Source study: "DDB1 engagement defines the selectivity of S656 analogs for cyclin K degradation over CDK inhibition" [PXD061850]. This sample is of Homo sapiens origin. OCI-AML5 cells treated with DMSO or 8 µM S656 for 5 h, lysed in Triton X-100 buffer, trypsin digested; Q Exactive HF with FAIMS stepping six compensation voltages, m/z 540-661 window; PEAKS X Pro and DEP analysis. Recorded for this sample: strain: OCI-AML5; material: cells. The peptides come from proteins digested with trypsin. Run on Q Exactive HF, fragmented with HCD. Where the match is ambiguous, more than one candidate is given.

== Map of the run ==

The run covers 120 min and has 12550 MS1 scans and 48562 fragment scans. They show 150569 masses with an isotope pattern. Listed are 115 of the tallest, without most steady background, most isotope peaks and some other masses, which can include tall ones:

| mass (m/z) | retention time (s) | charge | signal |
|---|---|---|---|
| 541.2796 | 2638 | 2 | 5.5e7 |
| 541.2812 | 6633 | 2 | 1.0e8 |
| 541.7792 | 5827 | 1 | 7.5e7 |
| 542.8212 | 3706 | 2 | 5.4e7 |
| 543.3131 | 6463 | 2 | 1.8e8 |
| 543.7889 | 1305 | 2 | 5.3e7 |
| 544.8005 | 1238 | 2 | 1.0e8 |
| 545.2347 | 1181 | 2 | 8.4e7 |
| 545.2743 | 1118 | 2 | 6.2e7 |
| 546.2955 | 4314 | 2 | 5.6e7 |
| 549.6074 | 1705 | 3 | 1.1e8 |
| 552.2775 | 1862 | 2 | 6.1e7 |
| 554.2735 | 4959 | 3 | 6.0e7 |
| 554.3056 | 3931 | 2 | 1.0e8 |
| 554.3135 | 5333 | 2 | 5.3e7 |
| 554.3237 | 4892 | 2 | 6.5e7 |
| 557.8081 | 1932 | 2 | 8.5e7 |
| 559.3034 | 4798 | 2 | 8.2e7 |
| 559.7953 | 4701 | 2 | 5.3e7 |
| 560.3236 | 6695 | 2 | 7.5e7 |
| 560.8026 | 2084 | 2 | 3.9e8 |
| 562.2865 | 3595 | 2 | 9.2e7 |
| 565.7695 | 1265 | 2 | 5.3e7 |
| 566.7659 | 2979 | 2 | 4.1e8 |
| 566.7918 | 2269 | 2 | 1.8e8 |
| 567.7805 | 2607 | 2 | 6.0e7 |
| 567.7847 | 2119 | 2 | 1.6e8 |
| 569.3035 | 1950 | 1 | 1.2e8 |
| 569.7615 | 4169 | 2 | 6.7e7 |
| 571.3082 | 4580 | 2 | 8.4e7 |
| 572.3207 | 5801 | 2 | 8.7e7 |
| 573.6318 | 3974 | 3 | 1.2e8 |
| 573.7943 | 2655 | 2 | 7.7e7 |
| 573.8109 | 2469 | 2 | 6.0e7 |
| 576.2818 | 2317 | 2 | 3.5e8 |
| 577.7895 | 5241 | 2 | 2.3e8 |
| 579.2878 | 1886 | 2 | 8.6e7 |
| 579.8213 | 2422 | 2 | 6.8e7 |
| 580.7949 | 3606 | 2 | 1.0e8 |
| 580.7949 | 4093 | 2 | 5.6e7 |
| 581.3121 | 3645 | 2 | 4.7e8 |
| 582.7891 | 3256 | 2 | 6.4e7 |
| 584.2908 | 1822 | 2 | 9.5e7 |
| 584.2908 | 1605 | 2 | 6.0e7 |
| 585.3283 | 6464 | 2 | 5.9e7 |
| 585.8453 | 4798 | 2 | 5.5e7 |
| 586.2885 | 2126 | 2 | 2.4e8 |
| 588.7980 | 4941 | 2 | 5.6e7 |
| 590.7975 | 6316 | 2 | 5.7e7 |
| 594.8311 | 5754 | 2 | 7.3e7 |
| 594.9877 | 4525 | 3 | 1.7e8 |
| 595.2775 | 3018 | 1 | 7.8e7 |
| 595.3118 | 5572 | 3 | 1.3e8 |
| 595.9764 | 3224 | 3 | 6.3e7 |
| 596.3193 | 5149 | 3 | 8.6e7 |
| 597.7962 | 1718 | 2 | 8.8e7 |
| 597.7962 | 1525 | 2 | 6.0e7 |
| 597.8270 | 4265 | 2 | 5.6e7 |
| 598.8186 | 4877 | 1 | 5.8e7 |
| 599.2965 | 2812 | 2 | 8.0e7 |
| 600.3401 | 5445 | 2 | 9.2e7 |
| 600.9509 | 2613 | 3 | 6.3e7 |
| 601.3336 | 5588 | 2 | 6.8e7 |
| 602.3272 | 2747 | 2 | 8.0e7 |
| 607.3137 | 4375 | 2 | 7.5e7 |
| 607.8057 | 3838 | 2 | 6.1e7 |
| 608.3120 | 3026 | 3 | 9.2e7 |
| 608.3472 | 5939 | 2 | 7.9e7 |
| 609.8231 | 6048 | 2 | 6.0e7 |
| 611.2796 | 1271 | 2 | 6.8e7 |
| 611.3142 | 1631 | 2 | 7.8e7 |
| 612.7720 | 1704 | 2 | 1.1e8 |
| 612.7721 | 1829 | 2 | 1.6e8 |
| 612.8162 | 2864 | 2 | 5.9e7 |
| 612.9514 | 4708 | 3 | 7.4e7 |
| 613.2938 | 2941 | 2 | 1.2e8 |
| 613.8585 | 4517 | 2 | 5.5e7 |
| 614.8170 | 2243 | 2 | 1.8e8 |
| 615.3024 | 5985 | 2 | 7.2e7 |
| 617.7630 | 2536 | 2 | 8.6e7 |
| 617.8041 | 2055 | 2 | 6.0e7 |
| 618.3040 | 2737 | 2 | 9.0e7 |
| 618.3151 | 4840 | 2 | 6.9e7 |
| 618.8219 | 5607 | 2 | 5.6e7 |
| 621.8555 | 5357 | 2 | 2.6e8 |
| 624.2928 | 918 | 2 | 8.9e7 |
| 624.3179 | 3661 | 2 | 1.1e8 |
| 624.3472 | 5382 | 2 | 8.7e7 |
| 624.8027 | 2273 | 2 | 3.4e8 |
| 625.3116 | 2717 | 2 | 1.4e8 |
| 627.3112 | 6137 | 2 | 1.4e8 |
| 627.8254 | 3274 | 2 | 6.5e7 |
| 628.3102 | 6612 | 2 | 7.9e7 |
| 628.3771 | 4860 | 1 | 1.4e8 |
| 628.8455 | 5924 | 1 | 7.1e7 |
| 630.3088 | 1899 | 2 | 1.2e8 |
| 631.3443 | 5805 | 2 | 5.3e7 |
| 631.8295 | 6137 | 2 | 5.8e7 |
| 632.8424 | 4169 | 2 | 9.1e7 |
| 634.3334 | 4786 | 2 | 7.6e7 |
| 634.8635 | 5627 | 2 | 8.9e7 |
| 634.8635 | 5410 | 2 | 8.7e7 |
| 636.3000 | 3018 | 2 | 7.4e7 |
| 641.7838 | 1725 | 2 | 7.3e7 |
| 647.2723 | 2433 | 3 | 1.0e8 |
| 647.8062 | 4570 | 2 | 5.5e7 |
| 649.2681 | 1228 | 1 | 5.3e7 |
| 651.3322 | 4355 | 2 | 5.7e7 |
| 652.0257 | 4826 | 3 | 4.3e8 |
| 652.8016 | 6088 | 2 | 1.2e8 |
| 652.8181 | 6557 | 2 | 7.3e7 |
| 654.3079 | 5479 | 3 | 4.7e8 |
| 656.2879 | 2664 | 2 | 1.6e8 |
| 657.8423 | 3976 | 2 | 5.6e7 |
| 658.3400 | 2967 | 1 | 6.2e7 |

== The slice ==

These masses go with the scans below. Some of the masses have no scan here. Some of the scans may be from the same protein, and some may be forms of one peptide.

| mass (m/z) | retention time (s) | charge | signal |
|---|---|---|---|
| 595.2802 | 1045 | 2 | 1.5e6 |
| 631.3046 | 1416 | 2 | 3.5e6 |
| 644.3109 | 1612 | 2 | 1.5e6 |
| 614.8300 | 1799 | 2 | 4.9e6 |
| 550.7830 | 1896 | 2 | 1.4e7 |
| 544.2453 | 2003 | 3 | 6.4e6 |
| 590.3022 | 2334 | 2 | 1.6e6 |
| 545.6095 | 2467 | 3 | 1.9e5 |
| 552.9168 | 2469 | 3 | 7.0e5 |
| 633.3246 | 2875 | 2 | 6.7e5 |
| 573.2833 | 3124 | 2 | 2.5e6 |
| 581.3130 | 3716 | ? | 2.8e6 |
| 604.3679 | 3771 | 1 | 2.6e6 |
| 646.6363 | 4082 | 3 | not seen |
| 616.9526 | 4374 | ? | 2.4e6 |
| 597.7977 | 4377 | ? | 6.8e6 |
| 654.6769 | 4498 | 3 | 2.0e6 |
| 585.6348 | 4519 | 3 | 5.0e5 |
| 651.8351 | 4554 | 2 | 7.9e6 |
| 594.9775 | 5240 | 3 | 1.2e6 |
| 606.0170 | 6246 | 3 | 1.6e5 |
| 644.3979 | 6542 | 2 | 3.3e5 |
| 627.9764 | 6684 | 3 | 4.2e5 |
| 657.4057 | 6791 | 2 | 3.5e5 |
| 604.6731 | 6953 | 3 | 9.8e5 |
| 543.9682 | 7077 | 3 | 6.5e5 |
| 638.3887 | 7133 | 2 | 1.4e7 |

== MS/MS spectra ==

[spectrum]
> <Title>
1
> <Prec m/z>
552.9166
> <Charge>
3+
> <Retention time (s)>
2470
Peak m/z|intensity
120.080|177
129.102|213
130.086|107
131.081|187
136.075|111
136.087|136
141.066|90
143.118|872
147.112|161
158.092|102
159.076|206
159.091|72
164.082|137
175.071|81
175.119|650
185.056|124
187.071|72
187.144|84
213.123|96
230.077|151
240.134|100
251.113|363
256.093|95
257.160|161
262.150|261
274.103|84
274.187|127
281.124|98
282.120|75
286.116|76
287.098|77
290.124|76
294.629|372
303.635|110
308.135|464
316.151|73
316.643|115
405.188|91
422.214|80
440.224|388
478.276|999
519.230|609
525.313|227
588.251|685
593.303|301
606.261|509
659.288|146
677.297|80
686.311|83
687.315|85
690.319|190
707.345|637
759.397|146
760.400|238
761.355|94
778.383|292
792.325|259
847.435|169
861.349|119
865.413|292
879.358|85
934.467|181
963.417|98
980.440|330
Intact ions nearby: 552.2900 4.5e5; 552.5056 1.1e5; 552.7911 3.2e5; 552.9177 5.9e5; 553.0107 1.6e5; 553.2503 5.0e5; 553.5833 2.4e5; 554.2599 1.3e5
Leading candidate: [Delta:H(2)C(2)]-HSGPNSADSANDGFVR
Estimated confidence: 90%
Close rivals: nothing close
Protein: Heterogeneous nuclear ribonucleoprotein F (HNRNPF, P52597)
Labelled peaks:
175.119	y1+
274.187	y2+
478.276	y4+
593.303	y5+
707.345	y6+
778.383	y7+
865.413	y8+
980.440	y9+
164.082	b1+
251.113	b2+
308.135	b3+
405.188	b4+
519.230	b5+
606.261	b6+
303.635	b6++
677.297	b7+
792.325	b8+
879.358	b9+
158.092	y1-NH3+
257.160	y2-NH3+
690.319	y6-NH3+
761.355	y7-NH3+
963.417	y9-NH3+
290.124	b3-H2O+
588.251	b6-H2O+
294.629	b6-H2O++
659.288	b7-H2O+
861.349	b9-H2O+
136.087	a1+
131.081	internal SA-CO
141.066	internal SA-H2O
159.076	internal SA
187.071	internal AD
230.077	internal ND
256.093	internal SAD-H2O
274.103	internal SAD
287.098	internal NDG
120.080	immonium F

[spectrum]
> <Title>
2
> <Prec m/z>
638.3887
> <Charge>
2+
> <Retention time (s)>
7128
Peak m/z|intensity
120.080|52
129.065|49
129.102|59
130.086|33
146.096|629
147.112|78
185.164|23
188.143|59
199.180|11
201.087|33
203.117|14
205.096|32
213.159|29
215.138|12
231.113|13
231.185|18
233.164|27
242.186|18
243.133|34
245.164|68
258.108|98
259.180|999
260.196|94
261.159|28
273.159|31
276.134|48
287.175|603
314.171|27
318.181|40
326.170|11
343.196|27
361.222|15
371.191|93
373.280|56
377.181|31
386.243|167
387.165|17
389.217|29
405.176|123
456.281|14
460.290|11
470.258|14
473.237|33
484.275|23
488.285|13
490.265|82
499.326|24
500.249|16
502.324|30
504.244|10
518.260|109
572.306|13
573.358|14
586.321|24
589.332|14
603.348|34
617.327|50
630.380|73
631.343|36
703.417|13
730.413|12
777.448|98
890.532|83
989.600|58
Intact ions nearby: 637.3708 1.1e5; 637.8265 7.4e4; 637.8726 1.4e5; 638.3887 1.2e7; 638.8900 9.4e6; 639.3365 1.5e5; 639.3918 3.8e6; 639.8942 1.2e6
Leading candidate: [Delta:H(2)C(2)]-LFVLFGAEILK
Estimated confidence: 90%
Close rivals: nothing close
Protein: Transaldolase (TALDO1, P37837)
Labelled peaks:
147.112	y1+
260.196	y2+
373.280	y3+
502.324	y4+
573.358	y5+
630.380	y6+
777.448	y7+
890.532	y8+
989.600	y9+
287.175	b2+
386.243	b3+
499.326	b4+
703.417	b6+
129.102	y1-H2O+
130.086	y1-NH3+
242.186	y2-H2O+
259.180	a2+
129.065	internal GA
185.164	internal VL-CO
201.087	internal AE
205.096	internal FG
213.159	internal VL
215.138	internal EI-CO
233.164	internal LF-CO
243.133	internal EI
258.108	internal GAE
261.159	internal LF
276.134	internal FGA
314.171	internal AEI
318.181	internal LFG
371.191	internal GAEI
389.217	internal LFGA
405.176	internal FGAE
120.080	immonium F

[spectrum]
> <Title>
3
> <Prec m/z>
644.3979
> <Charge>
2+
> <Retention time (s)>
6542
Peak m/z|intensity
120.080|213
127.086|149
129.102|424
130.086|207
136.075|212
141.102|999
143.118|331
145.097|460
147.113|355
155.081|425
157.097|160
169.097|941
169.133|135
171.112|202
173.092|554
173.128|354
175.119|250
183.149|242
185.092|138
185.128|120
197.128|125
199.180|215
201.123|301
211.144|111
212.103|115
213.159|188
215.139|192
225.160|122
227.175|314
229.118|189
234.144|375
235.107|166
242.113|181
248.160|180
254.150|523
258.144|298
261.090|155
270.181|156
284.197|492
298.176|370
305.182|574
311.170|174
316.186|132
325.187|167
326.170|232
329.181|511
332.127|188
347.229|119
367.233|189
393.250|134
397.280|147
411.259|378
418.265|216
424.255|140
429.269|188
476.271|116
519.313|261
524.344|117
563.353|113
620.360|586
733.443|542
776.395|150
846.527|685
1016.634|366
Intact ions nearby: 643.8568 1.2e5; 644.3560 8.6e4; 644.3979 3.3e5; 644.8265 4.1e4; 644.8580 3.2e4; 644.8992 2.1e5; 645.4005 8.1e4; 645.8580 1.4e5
Leading candidate: ATVGILITTIASK
Estimated confidence: 99%
Close rivals: nothing close
Protein: Transportin-1 (TNPO1, Q92973)
Labelled peaks:
147.113	y1+
234.144	y2+
305.182	y3+
418.265	y4+
519.313	y5+
620.360	y6+
733.443	y7+
846.527	y8+
1016.634	y10+
173.092	b2+
329.181	b4+
129.102	y1-H2O+
130.086	y1-NH3+
155.081	b2-H2O+
254.150	b3-H2O+
311.170	b4-H2O+
424.255	b5-H2O+
145.097	a2+
258.144	internal TVG
270.181	internal VGI
284.197	internal GIL
298.176	internal ITT-H2O
316.186	internal ITT
397.280	internal GILI
429.269	internal LITT

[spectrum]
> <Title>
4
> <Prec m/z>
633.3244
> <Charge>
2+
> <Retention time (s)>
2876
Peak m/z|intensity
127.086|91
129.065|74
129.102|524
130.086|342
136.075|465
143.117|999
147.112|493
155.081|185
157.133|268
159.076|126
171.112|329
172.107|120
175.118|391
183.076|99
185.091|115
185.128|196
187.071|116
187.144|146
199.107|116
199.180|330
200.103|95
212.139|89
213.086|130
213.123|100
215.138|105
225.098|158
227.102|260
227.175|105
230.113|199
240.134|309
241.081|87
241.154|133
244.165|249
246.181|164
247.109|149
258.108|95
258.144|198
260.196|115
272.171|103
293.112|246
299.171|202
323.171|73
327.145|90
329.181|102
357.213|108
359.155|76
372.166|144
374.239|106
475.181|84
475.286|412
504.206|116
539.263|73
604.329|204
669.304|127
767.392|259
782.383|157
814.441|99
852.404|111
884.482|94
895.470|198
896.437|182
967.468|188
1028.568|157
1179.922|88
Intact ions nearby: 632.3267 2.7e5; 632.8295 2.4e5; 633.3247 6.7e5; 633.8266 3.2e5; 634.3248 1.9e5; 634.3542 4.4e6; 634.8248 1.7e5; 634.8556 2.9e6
Leading candidate: GLQAEYETQVK
Estimated confidence: 99%
Close rivals: nothing close
Protein: Rho GTPase-activating protein 4 (ARHGAP4, P98171)
Labelled peaks:
147.112	y1+
246.181	y2+
374.239	y3+
475.286	y4+
604.329	y5+
767.392	y6+
896.437	y7+
967.468	y8+
171.112	b2+
299.171	b3+
129.102	y1-H2O+
130.086	y1-NH3+
357.213	y3-NH3+
539.263	y9-H2O++
143.117	a2+
329.181	internal TQV
359.155	internal ETQ
136.075	immonium Y

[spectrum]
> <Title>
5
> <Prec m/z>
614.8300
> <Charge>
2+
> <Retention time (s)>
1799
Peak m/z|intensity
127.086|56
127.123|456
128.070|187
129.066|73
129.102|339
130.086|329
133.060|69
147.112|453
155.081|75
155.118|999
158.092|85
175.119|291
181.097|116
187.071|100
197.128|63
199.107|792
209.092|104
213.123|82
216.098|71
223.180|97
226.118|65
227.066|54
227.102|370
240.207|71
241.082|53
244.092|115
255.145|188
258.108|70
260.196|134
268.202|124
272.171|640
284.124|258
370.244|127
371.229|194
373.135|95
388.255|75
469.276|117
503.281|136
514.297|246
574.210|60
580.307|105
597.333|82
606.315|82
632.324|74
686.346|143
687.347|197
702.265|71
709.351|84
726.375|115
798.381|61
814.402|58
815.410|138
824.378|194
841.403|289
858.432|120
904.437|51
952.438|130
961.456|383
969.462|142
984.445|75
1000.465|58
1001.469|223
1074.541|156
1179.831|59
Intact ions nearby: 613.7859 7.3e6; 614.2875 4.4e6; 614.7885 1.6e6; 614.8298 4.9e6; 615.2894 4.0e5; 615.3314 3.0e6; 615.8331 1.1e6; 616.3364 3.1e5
Leading candidate: [Delta:H(2)C(2)]-KLGGSQEDQIK
Estimated confidence: 90%
Close rivals: nothing close
Protein: Transaldolase (TALDO1, P37837)
Labelled peaks:
147.112	y1+
260.196	y2+
388.255	y3+
503.281	y4+
632.324	y5+
904.437	y8+
961.456	y9+
1074.541	y10+
155.118	b1+
268.202	b2+
469.276	b5+
597.333	b6+
726.375	b7+
841.403	b8+
969.462	b9+
129.102	y1-H2O+
130.086	y1-NH3+
370.244	y3-H2O+
371.229	y3-NH3+
580.307	b6-NH3+
709.351	b7-NH3+
824.378	b8-NH3+
952.438	b9-NH3+
127.123	a1+
240.207	a2+
606.315	p-NH3++
216.098	internal SQ
244.092	internal DQ
258.108	internal QE
373.135	internal QED

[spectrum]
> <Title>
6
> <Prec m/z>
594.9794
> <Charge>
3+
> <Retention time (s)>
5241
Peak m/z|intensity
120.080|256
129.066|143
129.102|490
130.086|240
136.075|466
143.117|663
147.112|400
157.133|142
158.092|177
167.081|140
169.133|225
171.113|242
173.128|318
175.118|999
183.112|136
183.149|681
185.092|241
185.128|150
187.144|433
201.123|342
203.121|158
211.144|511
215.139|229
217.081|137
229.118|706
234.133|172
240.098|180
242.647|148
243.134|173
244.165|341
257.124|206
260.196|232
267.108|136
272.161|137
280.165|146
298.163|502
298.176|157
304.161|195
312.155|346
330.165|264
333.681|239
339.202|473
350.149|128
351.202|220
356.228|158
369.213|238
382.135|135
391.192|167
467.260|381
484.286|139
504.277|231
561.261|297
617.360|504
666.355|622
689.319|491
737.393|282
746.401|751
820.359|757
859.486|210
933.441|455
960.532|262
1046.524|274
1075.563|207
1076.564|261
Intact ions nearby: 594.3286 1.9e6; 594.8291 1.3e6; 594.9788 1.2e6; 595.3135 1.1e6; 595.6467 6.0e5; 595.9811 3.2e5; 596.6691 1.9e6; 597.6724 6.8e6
Leading candidate: [Delta:H(2)C(2)]-LAQQQAALLMQQEER
Estimated confidence: 85%
Close rivals: anything else 15%
Protein: Splicing factor 3B subunit 2 (SF3B2, Q13435)
Labelled peaks:
175.118	y1+
304.161	y2+
561.261	y4+
689.319	y5+
820.359	y6+
933.441	y7+
1046.524	y8+
211.144	b2+
339.202	b3+
467.260	b4+
666.355	b6+
737.393	b7+
158.092	y1-NH3+
183.149	a2+

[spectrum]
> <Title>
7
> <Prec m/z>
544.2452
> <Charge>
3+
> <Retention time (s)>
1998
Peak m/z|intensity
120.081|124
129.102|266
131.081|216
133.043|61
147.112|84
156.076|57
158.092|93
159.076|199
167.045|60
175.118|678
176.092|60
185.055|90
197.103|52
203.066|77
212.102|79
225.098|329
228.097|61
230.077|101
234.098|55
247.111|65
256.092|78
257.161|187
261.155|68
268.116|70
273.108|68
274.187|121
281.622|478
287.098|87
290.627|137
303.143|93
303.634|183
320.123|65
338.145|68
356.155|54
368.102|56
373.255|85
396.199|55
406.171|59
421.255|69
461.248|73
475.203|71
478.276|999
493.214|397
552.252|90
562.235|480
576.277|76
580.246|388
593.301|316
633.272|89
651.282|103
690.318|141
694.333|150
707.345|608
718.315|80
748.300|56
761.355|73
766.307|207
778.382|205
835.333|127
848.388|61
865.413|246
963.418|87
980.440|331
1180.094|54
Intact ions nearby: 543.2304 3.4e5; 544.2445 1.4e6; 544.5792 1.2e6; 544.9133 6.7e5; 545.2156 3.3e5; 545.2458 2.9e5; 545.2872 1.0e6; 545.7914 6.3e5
Against scan 1, the neutral mass is about 26.01 Da lighter. Recurring here: scan 1's y1+, y2+, y4+, y5+, y6+, y7+, y8+ and y9+. Shifted by that mass, divided by the ion's charge: scan 1's b2+ to 225.098, b5+ to 493.214, b6+ to 580.246, b6++ to 290.627, b7+ to 651.282.
Leading candidate: HSGPNSADSANDGFVR
Estimated confidence: 99%
Close rivals: nothing close
Protein: Heterogeneous nuclear ribonucleoprotein F (HNRNPF, P52597)
Labelled peaks:
175.118	y1+
274.187	y2+
421.255	y3+
478.276	y4+
593.301	y5+
707.345	y6+
778.382	y7+
865.413	y8+
980.440	y9+
225.098	b2+
493.214	b5+
247.111	b5++
580.246	b6+
290.627	b6++
651.282	b7+
766.307	b8+
158.092	y1-NH3+
257.161	y2-NH3+
461.248	y4-NH3+
576.277	y5-NH3+
690.318	y6-NH3+
761.355	y7-NH3+
848.388	y8-NH3+
963.418	y9-NH3+
475.203	b5-H2O+
562.235	b6-H2O+
281.622	b6-H2O++
633.272	b7-H2O+
748.300	b8-H2O+
835.333	b9-H2O+
197.103	a2+
552.252	a6+
131.081	internal SA-CO
159.076	internal SA
185.055	internal DS-H2O
203.066	internal DS
212.102	internal PN
230.077	internal ND
287.098	internal NDG
320.123	internal DGF
356.155	internal SGPN
120.081	immonium F

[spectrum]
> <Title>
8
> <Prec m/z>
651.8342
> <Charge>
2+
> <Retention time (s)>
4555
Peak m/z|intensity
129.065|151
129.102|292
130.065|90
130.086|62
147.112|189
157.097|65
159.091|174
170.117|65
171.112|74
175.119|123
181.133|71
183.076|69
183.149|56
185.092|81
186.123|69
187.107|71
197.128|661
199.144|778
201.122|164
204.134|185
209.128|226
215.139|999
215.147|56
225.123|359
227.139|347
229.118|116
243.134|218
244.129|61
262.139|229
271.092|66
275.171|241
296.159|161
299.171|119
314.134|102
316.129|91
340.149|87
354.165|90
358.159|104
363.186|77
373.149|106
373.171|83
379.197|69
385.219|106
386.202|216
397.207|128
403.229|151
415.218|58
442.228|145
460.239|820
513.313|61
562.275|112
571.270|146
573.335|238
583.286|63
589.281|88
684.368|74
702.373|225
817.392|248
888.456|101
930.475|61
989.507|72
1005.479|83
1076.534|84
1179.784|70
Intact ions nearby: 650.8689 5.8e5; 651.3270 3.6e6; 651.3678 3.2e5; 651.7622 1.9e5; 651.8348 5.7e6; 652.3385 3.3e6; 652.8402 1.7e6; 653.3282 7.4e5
Leading candidate: [Delta:H(2)C(2)]-LSSTWEGIQAGK
Estimated confidence: 90%
Close rivals: nothing close
Protein: Transaldolase (TALDO1, P37837)
Labelled peaks:
147.112	y1+
204.134	y2+
275.171	y3+
403.229	y4+
573.335	y6+
702.373	y7+
888.456	y8+
989.507	y9+
1076.534	y10+
227.139	b2+
415.218	b4+
129.102	y1-H2O+
130.086	y1-NH3+
186.123	y2-H2O+
187.107	y2-NH3+
385.219	y4-H2O+
386.202	y4-NH3+
684.368	y7-H2O+
209.128	b2-H2O+
296.159	b3-H2O+
397.207	b4-H2O+
583.286	b5-H2O+
199.144	a2+
299.171	internal GIQ
373.149	internal WEG
159.091	immonium W

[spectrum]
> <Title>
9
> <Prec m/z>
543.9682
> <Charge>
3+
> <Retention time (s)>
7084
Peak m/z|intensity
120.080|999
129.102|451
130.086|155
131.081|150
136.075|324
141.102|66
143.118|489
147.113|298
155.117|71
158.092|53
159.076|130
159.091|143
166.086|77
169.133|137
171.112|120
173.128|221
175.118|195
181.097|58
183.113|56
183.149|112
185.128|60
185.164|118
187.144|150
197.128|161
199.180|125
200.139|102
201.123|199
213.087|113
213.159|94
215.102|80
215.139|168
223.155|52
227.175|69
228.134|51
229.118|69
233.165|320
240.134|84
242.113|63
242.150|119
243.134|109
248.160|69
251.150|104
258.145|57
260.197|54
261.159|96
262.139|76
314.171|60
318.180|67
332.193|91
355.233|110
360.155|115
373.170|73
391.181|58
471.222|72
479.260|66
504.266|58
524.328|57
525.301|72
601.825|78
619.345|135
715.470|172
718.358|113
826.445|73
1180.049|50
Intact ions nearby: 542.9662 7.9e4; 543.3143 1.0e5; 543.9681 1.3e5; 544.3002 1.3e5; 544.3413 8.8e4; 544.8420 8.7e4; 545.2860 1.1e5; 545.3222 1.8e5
Leading candidate: GIEKPPFELPDFIK
Estimated confidence: 90%
Close rivals: nothing close
Protein: Splicing factor 3B subunit 2 (SF3B2, Q13435)
Labelled peaks:
147.113	y1+
260.197	y2+
619.345	y5+
601.825	y10++
171.112	b2+
525.301	b5+
129.102	y1-H2O+
130.086	y1-NH3+
143.118	a2+
360.155	internal PDF
471.222	internal PPFE
120.080	immonium F

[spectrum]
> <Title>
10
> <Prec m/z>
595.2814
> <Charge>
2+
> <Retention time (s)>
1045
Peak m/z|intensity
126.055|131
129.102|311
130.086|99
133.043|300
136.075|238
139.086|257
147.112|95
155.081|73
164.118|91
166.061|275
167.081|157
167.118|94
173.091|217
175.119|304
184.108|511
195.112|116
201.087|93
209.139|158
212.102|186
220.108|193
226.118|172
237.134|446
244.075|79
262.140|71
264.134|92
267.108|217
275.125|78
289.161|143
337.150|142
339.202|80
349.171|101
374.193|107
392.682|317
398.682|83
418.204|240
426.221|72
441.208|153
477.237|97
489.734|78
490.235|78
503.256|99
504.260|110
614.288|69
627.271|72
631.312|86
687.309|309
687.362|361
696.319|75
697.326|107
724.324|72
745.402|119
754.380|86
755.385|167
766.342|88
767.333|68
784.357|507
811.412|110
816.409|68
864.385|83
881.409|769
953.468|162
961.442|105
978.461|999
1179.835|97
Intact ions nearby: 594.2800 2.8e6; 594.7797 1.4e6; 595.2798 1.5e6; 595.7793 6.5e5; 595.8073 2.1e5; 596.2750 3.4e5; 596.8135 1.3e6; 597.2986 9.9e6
Leading candidate: [Carbamidomethyl]-GPPPPPGDENR
Estimated confidence: 70%
Close rivals: anything else 30%
Protein: Splicing factor 3B subunit 2 (SF3B2, Q13435), if the peptide is right
Labelled peaks:
175.119	y1+
289.161	y2+
418.204	y3+
687.309	y6+
784.357	y7+
392.682	y7++
881.409	y8+
441.208	y8++
978.461	y9+
489.734	y9++
212.102	b2+
503.256	b5+
766.342	y7-H2O+
767.333	y7-NH3+
864.385	y8-NH3+
961.442	y9-NH3+
184.108	a2+
155.081	internal PG
167.118	internal PP-CO
195.112	internal PP
490.235	y9++ 13C

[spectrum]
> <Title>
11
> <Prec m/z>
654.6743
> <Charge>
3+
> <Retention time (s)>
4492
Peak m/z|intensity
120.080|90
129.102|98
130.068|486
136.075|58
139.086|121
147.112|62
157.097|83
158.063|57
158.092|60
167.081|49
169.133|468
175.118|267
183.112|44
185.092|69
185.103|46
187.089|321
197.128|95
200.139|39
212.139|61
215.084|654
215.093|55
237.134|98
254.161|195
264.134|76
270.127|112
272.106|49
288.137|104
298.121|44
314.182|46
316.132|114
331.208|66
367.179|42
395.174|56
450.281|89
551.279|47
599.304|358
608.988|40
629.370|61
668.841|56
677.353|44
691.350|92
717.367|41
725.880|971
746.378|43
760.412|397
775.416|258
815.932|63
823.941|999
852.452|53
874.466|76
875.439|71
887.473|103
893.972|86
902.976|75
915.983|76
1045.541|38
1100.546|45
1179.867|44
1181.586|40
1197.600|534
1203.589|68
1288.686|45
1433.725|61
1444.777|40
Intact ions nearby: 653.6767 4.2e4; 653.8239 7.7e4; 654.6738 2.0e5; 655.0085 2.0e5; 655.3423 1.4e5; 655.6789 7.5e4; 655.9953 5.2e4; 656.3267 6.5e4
Leading candidate: [Delta:H(2)C(2)]-MGTPVPRPPQDMGQIGVR
Estimated confidence: 90%
Close rivals: nothing close
Protein: Splicing factor 3B subunit 2 (SF3B2, Q13435)
Labelled peaks:
175.118	y1+
331.208	y3+
629.370	y6+
760.412	y7+
875.439	y8+
1100.546	y10+
1197.600	y11+
599.304	y11++
677.353	y12++
725.880	y13++
775.416	y14++
823.941	y15++
874.466	y16++
902.976	y17++
158.063	b1+
215.084	b2+
316.132	b3+
158.092	y1-NH3+
314.182	y3-NH3+
668.841	y12-NH3++
1433.725	y13-NH3+
717.367	y13-NH3++
893.972	y17-H2O++
298.121	b3-H2O+
395.174	b4-H2O+
130.068	a1+
187.089	a2+
288.137	a3+
129.102	internal GV-CO
157.097	internal GV
169.133	internal PV-CO
197.128	internal PV
254.161	internal PR
450.281	internal PVPR
691.350	internal PRPPQD

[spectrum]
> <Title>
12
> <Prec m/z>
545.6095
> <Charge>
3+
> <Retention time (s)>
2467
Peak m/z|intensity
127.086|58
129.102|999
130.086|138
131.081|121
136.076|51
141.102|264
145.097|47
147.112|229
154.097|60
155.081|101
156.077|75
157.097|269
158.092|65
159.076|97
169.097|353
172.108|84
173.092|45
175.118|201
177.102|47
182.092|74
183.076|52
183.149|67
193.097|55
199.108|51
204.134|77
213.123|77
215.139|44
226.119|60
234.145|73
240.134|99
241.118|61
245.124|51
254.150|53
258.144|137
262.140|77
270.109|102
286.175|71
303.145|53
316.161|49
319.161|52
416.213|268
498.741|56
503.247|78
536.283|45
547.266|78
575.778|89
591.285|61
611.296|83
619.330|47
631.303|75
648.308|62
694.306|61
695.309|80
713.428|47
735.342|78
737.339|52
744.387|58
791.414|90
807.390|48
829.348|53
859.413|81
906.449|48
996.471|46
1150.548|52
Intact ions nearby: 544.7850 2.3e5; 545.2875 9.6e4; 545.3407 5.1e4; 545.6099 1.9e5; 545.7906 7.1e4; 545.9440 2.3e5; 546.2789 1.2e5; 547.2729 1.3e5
Leading candidate: GVSAVAGPHDIGASPGDK
Estimated confidence: 99%
Close rivals: nothing close
Protein: DIS3-like exonuclease 2 (DIS3L2, Q8IYB7)
Labelled peaks:
147.112	y1+
262.140	y2+
319.161	y3+
416.213	y4+
503.247	y5+
631.303	y7+
744.387	y8+
859.413	y9+
996.471	y10+
498.741	y10++
547.266	y11++
1150.548	y12+
575.778	y12++
611.296	y13++
157.097	b2+
130.086	y1-NH3+
226.119	b3-H2O+
129.102	a2+
127.086	internal GP-CO
131.081	internal SA-CO
155.081	internal GP
159.076	internal SA
240.134	internal VSA-H2O
258.144	internal VSA
270.109	internal PGD
591.285	internal PHDIGA

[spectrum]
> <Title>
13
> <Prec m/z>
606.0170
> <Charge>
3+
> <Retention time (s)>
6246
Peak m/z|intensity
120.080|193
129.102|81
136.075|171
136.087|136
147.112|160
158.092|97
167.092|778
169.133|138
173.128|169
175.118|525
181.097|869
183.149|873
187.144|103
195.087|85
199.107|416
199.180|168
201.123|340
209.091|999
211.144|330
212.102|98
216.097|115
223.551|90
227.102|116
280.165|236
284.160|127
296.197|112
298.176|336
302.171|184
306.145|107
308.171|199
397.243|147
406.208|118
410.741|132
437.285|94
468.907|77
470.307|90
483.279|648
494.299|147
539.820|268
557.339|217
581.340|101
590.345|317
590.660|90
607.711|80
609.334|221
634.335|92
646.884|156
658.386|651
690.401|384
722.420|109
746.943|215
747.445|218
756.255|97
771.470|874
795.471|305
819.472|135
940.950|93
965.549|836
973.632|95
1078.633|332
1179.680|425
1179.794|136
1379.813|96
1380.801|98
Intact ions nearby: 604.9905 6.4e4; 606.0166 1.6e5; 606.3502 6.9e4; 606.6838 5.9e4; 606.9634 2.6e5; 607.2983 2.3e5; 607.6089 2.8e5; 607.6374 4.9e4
Leading candidate: EPPLSLTIH[Carbamidomethyl]LTSPVVR
Estimated confidence: 90%
Close rivals: nothing close
Protein: Interleukin enhancer-binding factor 3 (ILF3, Q12906)
Labelled peaks:
175.118	y1+
470.307	y4+
557.339	y5+
658.386	y6+
771.470	y7+
965.549	y8+
483.279	y8++
1078.633	y9+
539.820	y9++
1179.680	y10+
590.345	y10++
646.884	y11++
690.401	y12++
746.943	y13++
795.471	y14++
227.102	b2+
158.092	y1-NH3+
581.340	y10-H2O++
209.091	b2-H2O+
306.145	b3-H2O+
199.107	a2+
173.128	internal LS-CO
183.149	internal PL-CO
201.123	internal LS
211.144	internal PL
280.165	internal PLS-H2O
284.160	internal SPV
296.197	internal PVV
298.176	internal PLS
302.171	internal SLT
308.171	internal IH[Carbamidomethyl]
747.445	y13++ 13C

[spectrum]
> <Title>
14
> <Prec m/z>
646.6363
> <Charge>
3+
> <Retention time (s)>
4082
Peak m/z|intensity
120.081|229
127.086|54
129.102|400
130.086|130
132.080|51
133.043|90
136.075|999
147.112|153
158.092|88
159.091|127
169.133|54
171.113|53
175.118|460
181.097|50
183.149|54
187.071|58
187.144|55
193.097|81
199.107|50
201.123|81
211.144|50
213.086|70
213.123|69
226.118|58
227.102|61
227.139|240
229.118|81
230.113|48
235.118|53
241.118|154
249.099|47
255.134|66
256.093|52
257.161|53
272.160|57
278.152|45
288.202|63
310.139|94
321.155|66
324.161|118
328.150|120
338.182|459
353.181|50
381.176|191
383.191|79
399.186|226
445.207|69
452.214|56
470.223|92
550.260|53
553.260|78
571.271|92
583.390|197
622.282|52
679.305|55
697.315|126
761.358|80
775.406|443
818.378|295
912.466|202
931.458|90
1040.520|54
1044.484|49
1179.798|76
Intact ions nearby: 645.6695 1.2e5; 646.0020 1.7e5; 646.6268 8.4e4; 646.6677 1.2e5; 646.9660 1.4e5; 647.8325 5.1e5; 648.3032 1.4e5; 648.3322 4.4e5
Leading candidate: [Delta:H(2)C(2)]-VDSAATSGYEIGNPPDYR
Estimated confidence: 85%
Close rivals: anything else 15%
Protein: Low molecular weight phosphotyrosine protein phosphatase (ACP1, P24666)
Labelled peaks:
175.118	y1+
338.182	y2+
550.260	y4+
324.161	y5++
761.358	y6+
818.378	y7+
931.458	y8+
241.118	b2+
328.150	b3+
399.186	b4+
470.223	b5+
571.271	b6+
158.092	y1-NH3+
321.155	y2-NH3+
310.139	b3-H2O+
452.214	b5-H2O+
553.260	b6-H2O+
697.315	b8-H2O+
213.123	a2+
171.113	internal IG
213.086	internal PD
230.113	internal SAA
136.075	immonium Y

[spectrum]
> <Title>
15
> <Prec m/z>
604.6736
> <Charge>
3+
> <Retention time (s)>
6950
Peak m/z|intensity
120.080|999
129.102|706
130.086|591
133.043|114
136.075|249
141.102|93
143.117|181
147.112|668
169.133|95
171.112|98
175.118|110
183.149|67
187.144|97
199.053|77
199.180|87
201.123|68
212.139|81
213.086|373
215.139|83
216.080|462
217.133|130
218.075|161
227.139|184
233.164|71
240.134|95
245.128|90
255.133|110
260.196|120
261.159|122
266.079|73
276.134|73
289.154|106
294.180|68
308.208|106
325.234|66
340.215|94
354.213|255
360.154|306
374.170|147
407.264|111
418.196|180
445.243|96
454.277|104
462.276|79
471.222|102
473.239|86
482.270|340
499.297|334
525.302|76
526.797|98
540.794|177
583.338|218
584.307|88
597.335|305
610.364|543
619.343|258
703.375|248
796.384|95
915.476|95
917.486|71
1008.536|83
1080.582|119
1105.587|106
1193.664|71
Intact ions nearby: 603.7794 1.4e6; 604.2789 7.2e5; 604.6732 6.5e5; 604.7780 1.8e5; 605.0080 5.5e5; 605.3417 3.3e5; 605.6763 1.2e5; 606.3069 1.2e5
Relative to scan 9, this peptide measures about 182.12 Da heavier. The peaks in common include scan 9's y1+, y2+ and y5+.
Leading candidate: [Delta:H(2)C(2)]-RGIEKPPFELPDFIK
Estimated confidence: 70%
Close rivals: anything else 30%
Protein: Splicing factor 3B subunit 2 (SF3B2, Q13435), if the peptide is right
Labelled peaks:
147.112	y1+
260.196	y2+
407.264	y3+
619.343	y5+
1008.536	y8+
1105.587	y9+
482.270	b4+
610.364	b5+
354.213	b6++
1080.582	b9+
540.794	b9++
1193.664	b10+
597.335	b10++
703.375	b12++
129.102	y1-H2O+
130.086	y1-NH3+
325.234	a3+
454.277	a4+
143.117	internal GI-CO
171.112	internal GI
213.086	internal PD
217.133	internal PF-CO
233.164	internal FI-CO
245.128	internal PF
261.159	internal FI
360.154	internal PDF
374.170	internal PFE
471.222	internal PPFE
473.239	internal LPDF
584.307	internal PPFEL
120.080	immonium F

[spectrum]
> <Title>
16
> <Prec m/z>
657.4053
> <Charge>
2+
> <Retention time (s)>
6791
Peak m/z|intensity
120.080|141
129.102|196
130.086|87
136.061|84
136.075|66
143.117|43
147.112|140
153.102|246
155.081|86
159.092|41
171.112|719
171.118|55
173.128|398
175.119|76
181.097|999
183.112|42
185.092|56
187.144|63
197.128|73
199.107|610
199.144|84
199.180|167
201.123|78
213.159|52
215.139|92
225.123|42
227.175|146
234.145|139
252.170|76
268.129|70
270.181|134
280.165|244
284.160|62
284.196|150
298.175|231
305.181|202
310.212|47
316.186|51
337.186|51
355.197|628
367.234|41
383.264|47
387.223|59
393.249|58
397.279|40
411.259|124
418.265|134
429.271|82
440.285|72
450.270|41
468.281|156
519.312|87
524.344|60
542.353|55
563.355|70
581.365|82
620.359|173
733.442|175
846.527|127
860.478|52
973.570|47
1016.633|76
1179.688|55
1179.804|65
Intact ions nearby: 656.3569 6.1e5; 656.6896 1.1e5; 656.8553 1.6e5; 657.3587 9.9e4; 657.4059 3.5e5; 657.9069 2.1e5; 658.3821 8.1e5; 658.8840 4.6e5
Compared with scan 3, the neutral mass is about 26.01 Da heavier. The peaks in common include that scan's y2+, y3+, y4+, y5+, y6+, y7+, y8+ and y10+. Shifted by that mass: scan 3's b2+ to 199.107, b4+ to 355.197.
Leading candidate: [Delta:H(2)C(2)]-ATVGILITTIASK
Estimated confidence: 80%
Close rivals: anything else 20%
Protein: Transportin-1 (TNPO1, Q92973), if the peptide is right
Labelled peaks:
147.112	y1+
234.145	y2+
305.181	y3+
418.265	y4+
519.312	y5+
620.359	y6+
733.442	y7+
846.527	y8+
1016.633	y10+
199.107	b2+
298.175	b3+
355.197	b4+
468.281	b5+
581.365	b6+
129.102	y1-H2O+
130.086	y1-NH3+
181.097	b2-H2O+
280.165	b3-H2O+
337.186	b4-H2O+
450.270	b5-H2O+
563.355	b6-H2O+
171.112	a2+
270.181	a3+
440.285	a5+
173.128	internal TV-CO
183.112	internal TV-H2O
187.144	internal IT-CO
197.128	internal IT-H2O
199.180	internal IL-CO
201.123	internal TV
215.139	internal IT
227.175	internal IL
284.196	internal GIL
316.186	internal ITT
383.264	internal VGIL
387.223	internal TTIA
397.279	internal GILI
429.271	internal LITT

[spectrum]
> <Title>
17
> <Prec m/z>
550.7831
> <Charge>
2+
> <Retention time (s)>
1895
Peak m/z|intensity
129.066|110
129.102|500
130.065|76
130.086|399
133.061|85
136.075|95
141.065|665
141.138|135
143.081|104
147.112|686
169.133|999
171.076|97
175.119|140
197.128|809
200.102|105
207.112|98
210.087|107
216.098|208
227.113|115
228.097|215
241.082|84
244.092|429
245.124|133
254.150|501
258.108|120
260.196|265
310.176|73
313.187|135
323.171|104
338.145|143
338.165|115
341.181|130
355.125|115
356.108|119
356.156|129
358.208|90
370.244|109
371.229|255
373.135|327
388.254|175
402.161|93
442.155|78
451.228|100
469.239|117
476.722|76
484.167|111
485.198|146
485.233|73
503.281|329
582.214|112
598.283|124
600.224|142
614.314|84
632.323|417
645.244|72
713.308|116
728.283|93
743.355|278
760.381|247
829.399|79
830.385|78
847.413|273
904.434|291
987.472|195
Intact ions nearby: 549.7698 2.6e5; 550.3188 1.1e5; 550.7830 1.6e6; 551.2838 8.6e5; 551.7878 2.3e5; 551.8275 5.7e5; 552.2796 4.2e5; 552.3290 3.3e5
Relative to scan 5, the neutral mass is about 128.09 Da lighter. The peaks in common include that scan's y1+, y2+, y3+, y4+, y5+ and y8+. Moved by the same mass: that scan's b5+ to 341.181 (b4+ here), b6+ to 469.239 (b5+ here), b7+ to 598.283 (b6+ here), b8+ to 713.308 (b7+ here).
Leading candidate: [Delta:H(2)C(2)]-LGGSQEDQIK
Estimated confidence: 90%
Close rivals: nothing close
Protein: Transaldolase (TALDO1, P37837)
Labelled peaks:
147.112	y1+
260.196	y2+
388.254	y3+
503.281	y4+
632.323	y5+
760.381	y6+
847.413	y7+
904.434	y8+
197.128	b2+
254.150	b3+
341.181	b4+
469.239	b5+
598.283	b6+
713.308	b7+
129.102	y1-H2O+
130.086	y1-NH3+
370.244	y3-H2O+
371.229	y3-NH3+
614.314	y5-H2O+
743.355	y6-NH3+
829.399	y7-H2O+
830.385	y7-NH3+
323.171	b4-H2O+
451.228	b5-H2O+
169.133	a2+
313.187	a4+
216.098	internal SQ
244.092	internal DQ
258.108	internal QE
355.125	internal QED-H2O
373.135	internal QED
402.161	internal GSQE

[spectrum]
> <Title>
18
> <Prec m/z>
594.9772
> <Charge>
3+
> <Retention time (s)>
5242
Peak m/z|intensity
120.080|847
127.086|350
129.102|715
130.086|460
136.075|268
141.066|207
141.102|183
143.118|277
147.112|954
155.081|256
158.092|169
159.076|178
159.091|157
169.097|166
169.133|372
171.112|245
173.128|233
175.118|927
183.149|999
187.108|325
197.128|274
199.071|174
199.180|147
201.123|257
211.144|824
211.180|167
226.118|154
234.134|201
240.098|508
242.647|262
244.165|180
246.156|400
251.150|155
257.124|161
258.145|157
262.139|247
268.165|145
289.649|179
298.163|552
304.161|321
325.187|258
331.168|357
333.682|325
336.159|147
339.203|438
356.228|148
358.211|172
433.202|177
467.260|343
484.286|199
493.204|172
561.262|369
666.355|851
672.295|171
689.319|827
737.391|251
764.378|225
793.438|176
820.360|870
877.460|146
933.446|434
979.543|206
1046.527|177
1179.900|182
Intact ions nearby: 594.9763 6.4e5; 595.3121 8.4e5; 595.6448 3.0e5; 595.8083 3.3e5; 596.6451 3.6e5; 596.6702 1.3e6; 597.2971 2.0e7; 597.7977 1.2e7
Same precursor as scan 6 and at about the same time. The peaks in common include scan 6's b7+, y1+, y2+, y4+, y5+, y6+, y7+ and y8+.
Leading candidate: [Delta:H(2)C(2)]-LAQQQAALLMQQEER
Estimated confidence: 85%
Close rivals: anything else 15%
Protein: Splicing factor 3B subunit 2 (SF3B2, Q13435)
Labelled peaks:
175.118	y1+
304.161	y2+
433.202	y3+
561.262	y4+
689.319	y5+
820.360	y6+
933.446	y7+
1046.527	y8+
211.144	b2+
339.203	b3+
467.260	b4+
666.355	b6+
737.391	b7+
158.092	y1-NH3+
672.295	y5-NH3+
336.159	y5-H2O++
183.149	a2+

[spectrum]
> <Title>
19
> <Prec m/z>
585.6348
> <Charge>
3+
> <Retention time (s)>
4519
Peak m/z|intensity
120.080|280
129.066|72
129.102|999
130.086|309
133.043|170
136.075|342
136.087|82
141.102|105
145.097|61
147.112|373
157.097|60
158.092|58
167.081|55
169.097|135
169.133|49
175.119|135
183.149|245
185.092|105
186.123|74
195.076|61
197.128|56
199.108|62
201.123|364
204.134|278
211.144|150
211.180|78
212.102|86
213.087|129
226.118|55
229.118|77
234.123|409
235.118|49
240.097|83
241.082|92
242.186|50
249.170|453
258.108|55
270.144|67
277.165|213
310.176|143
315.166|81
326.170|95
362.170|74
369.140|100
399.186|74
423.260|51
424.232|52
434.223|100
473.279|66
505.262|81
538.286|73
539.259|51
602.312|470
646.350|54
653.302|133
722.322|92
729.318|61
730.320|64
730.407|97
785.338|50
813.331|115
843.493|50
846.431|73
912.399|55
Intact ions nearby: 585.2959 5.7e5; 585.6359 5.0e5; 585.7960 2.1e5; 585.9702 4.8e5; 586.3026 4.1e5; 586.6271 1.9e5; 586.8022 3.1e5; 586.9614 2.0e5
Leading candidate: [Delta:H(2)C(2)]-LHFDNC[Carbamidomethyl]VLKPATEGK
Estimated confidence: 90%
Close rivals: nothing close
Protein: ATPase family AAA domain-containing protein 3B (ATAD3B, Q5T9A4)
Labelled peaks:
147.112	y1+
204.134	y2+
434.223	y4+
505.262	y5+
602.312	y6+
730.407	y7+
843.493	y8+
277.165	b2+
424.232	b3+
539.259	b4+
653.302	b5+
813.331	b6+
912.399	b7+
129.102	y1-H2O+
130.086	y1-NH3+
186.123	y2-H2O+
315.166	y3-H2O+
249.170	a2+
785.338	a6+
270.144	internal PAT
399.186	internal PATE
120.080	immonium F
133.043	immonium C(cam)

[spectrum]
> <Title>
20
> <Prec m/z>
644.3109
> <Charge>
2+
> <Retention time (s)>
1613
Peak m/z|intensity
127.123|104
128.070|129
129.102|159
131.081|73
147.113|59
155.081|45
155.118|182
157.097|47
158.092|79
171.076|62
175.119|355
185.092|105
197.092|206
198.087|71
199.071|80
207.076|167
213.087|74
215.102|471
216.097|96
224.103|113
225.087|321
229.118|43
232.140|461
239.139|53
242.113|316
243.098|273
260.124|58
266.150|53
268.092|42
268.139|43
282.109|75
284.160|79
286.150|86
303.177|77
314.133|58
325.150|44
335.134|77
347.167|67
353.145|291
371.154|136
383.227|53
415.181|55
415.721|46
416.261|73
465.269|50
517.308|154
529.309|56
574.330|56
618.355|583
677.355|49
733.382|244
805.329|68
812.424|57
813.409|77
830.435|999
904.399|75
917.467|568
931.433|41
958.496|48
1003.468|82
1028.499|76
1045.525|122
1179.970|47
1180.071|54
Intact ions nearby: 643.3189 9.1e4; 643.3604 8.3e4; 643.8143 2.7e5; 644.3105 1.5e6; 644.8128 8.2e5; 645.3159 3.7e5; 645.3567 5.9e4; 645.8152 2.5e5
Leading candidate: [Delta:H(2)C(2)]-ESQSPDTTIQR
Estimated confidence: 85%
Close rivals: anything else 15%
Protein: Transportin-1 (TNPO1, Q92973)
Labelled peaks:
175.119	y1+
303.177	y2+
416.261	y3+
517.308	y4+
618.355	y5+
733.382	y6+
830.435	y7+
415.721	y7++
917.467	y8+
1045.525	y9+
243.098	b2+
371.154	b3+
158.092	y1-NH3+
286.150	y2-NH3+
812.424	y7-H2O+
813.409	y7-NH3+
1028.499	y9-NH3+
225.087	b2-H2O+
353.145	b3-H2O+
128.070	a1+
215.102	a2+
157.097	internal SP-CO
185.092	internal SP
198.087	internal SQ-H2O
213.087	internal PD
216.097	internal SQ
314.133	internal PDT
415.181	internal PDTT

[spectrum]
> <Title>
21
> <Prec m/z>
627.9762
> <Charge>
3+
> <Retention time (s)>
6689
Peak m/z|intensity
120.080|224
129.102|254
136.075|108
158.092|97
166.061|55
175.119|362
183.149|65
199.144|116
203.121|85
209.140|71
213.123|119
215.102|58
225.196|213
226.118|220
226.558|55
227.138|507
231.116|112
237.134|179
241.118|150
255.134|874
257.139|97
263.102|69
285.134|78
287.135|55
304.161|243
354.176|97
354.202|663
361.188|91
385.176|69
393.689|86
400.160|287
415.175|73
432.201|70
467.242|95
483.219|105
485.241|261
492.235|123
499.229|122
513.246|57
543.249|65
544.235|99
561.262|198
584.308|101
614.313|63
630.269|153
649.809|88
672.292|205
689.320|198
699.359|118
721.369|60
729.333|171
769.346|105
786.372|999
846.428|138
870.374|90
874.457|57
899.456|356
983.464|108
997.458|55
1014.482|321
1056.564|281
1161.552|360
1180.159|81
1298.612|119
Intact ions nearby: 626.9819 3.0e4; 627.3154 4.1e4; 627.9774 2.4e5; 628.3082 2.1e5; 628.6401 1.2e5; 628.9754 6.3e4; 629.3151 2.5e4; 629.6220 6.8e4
Leading candidate: [Delta:H(2)C(2)]-IDVMVHFDLPQQEER
Estimated confidence: 90%
Close rivals: nothing close
Protein: ATPase family AAA domain-containing protein 3B (ATAD3B, Q5T9A4)
Labelled peaks:
175.119	y1+
304.161	y2+
561.262	y4+
689.320	y5+
786.372	y6+
393.689	y6++
899.456	y7+
1014.482	y8+
1161.552	y9+
1298.612	y10+
649.809	y10++
255.134	b2+
354.202	b3+
485.241	b4+
584.308	b5+
721.369	b6+
361.188	b6++
983.464	b8+
492.235	b8++
158.092	y1-NH3+
287.135	y2-NH3+
543.249	y4-H2O+
544.235	y4-NH3+
672.292	y5-NH3+
769.346	y6-NH3+
385.176	y6-NH3++
997.458	y8-NH3+
499.229	y8-NH3++
227.138	a2+
203.121	internal VM-CO
209.140	internal VH-CO
215.102	internal DV
226.118	internal PQ
231.116	internal VM
237.134	internal VH
257.139	internal HF-CO
263.102	internal FD
285.134	internal HF
354.176	internal PQQ
400.160	internal HFD
467.242	internal VMVH
483.219	internal PQQE
513.246	internal HFDL
120.080	immonium F

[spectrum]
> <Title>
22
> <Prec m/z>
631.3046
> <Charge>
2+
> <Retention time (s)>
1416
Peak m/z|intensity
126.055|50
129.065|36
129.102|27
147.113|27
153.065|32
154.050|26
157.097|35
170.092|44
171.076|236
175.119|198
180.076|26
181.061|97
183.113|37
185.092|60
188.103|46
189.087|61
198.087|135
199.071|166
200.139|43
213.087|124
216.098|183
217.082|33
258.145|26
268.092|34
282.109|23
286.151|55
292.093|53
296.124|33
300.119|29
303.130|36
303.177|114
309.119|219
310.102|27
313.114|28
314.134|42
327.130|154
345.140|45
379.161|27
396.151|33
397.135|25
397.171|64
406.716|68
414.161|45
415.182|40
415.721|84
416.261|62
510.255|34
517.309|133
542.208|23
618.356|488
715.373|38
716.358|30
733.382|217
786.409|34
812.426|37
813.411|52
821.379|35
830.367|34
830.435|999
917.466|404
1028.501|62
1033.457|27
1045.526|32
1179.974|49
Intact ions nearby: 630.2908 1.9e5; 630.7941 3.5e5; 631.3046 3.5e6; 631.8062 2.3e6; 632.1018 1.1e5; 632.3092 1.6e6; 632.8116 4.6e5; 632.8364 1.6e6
Against scan 20, this peptide measures about 26.01 Da lighter. The peaks in common include that scan's y3+, y4+, y5+, y6+, y7+, y7++, y8+ and y9+. Moved by the same mass: that scan's b2+ to 217.082, b3+ to 345.140.
Leading candidate: ESQSPDTTIQR
Estimated confidence: 99%
Close rivals: nothing close
Protein: Transportin-1 (TNPO1, Q92973)
Labelled peaks:
175.119	y1+
303.177	y2+
416.261	y3+
517.309	y4+
618.356	y5+
733.382	y6+
830.435	y7+
415.721	y7++
917.466	y8+
1045.526	y9+
217.082	b2+
345.140	b3+
286.151	y2-NH3+
715.373	y6-H2O+
716.358	y6-NH3+
812.426	y7-H2O+
813.411	y7-NH3+
406.716	y7-H2O++
1028.501	y9-NH3+
199.071	b2-H2O+
327.130	b3-H2O+
414.161	b4-H2O+
189.087	a2+
157.097	internal SP-CO
185.092	internal SP
188.103	internal SQ-CO
198.087	internal SQ-H2O
213.087	internal PD
216.098	internal SQ
282.109	internal SPD-H2O
296.124	internal PDT-H2O
300.119	internal SPD
303.130	internal SQS
314.134	internal PDT
415.182	internal PDTT

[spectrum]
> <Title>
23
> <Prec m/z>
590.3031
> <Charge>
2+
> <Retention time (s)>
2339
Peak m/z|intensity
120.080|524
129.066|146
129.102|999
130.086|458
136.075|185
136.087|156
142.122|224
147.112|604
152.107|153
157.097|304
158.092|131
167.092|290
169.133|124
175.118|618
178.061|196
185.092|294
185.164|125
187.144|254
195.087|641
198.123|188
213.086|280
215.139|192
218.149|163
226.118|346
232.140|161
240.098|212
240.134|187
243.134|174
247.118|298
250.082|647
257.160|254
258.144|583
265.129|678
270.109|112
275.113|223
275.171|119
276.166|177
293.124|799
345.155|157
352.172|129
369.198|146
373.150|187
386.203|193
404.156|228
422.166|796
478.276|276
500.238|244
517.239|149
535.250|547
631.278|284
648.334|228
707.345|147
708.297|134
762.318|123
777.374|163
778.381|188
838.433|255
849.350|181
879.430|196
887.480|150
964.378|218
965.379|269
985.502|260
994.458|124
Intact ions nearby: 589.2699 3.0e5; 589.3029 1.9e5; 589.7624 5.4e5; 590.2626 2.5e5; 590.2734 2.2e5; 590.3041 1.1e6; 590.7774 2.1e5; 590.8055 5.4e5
Leading candidate: [Delta:H(2)C(2)]-EHELLEQQK
Estimated confidence: 60%
Close rivals: anything else 40%
Protein: Splicing factor 3B subunit 2 (SF3B2, Q13435), if the peptide is right
Labelled peaks:
147.112	y1+
275.171	y2+
887.480	y7+
293.124	b2+
422.166	b3+
535.250	b4+
648.334	b5+
777.374	b6+
129.102	y1-H2O+
130.086	y1-NH3+
257.160	y2-H2O+
258.144	y2-NH3+
386.203	y3-NH3+
275.113	b2-H2O+
404.156	b3-H2O+
517.239	b4-H2O+
265.129	a2+

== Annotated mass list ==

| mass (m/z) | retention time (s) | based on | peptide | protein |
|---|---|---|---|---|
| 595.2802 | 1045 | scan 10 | [Carbamidomethyl]-GPPPPPGDENR (uncertain) | SF3B2, if the peptide is right |
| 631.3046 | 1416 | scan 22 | ESQSPDTTIQR | TNPO1 |
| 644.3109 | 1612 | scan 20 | [Delta:H(2)C(2)]-ESQSPDTTIQR | TNPO1 |
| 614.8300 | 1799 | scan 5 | [Delta:H(2)C(2)]-KLGGSQEDQIK | TALDO1 |
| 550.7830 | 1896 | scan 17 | [Delta:H(2)C(2)]-LGGSQEDQIK | TALDO1 |
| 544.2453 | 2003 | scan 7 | HSGPNSADSANDGFVR | HNRNPF |
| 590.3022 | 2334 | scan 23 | [Delta:H(2)C(2)]-EHELLEQQK (uncertain) | SF3B2, if the peptide is right |
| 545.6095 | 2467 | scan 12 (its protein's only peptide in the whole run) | GVSAVAGPHDIGASPGDK | DIS3L2 (rests on one peptide) |
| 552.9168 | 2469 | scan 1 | [Delta:H(2)C(2)]-HSGPNSADSANDGFVR | HNRNPF |
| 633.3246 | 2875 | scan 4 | GLQAEYETQVK | ARHGAP4 |
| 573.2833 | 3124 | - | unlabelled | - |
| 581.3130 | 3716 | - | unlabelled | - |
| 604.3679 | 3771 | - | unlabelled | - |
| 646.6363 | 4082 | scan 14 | [Delta:H(2)C(2)]-VDSAATSGYEIGNPPDYR | ACP1 |
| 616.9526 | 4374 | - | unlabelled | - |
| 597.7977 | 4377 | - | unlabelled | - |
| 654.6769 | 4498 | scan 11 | [Delta:H(2)C(2)]-MGTPVPRPPQDMGQIGVR | SF3B2 |
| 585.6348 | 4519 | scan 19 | [Delta:H(2)C(2)]-LHFDNC[Carbamidomethyl]VLKPATEGK | ATAD3B |
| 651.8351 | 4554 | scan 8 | [Delta:H(2)C(2)]-LSSTWEGIQAGK | TALDO1 |
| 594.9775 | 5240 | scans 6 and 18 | [Delta:H(2)C(2)]-LAQQQAALLMQQEER | SF3B2 |
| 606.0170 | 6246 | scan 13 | EPPLSLTIH[Carbamidomethyl]LTSPVVR | ILF3 |
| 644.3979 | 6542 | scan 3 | ATVGILITTIASK | TNPO1 |
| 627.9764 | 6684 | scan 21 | [Delta:H(2)C(2)]-IDVMVHFDLPQQEER | ATAD3B |
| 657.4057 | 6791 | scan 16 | [Delta:H(2)C(2)]-ATVGILITTIASK (uncertain) | TNPO1, if the peptide is right |
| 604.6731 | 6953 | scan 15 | [Delta:H(2)C(2)]-RGIEKPPFELPDFIK (uncertain) | SF3B2, if the peptide is right |
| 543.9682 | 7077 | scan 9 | GIEKPPFELPDFIK | SF3B2 |
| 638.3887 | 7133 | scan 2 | [Delta:H(2)C(2)]-LFVLFGAEILK | TALDO1 |

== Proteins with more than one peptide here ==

- Scans 2, 5, 8 and 17: 4 peptides of Transaldolase (TALDO1, P37837). These scans cover residues 71-81, 87-97 and 143-154 of its 337 residues.
- Scans 3, 20 and 22: 2 peptides of Transportin-1 (TNPO1, Q92973). These scans cover residues 29-39 and 116-128 of its 898 residues. Scan 16 may belong here too.
- Scans 6, 9, 11 and 18: 3 peptides of Splicing factor 3B subunit 2 (SF3B2, Q13435). These scans cover residues 149-163, 199-216 and 516-529 of its 895 residues. Scans 10, 15 and 23 may belong here too.
- Scans 19 and 21: 2 peptides of ATPase family AAA domain-containing protein 3B (ATAD3B, Q5T9A4). These scans cover residues 467-481 and 487-501 of its 648 residues.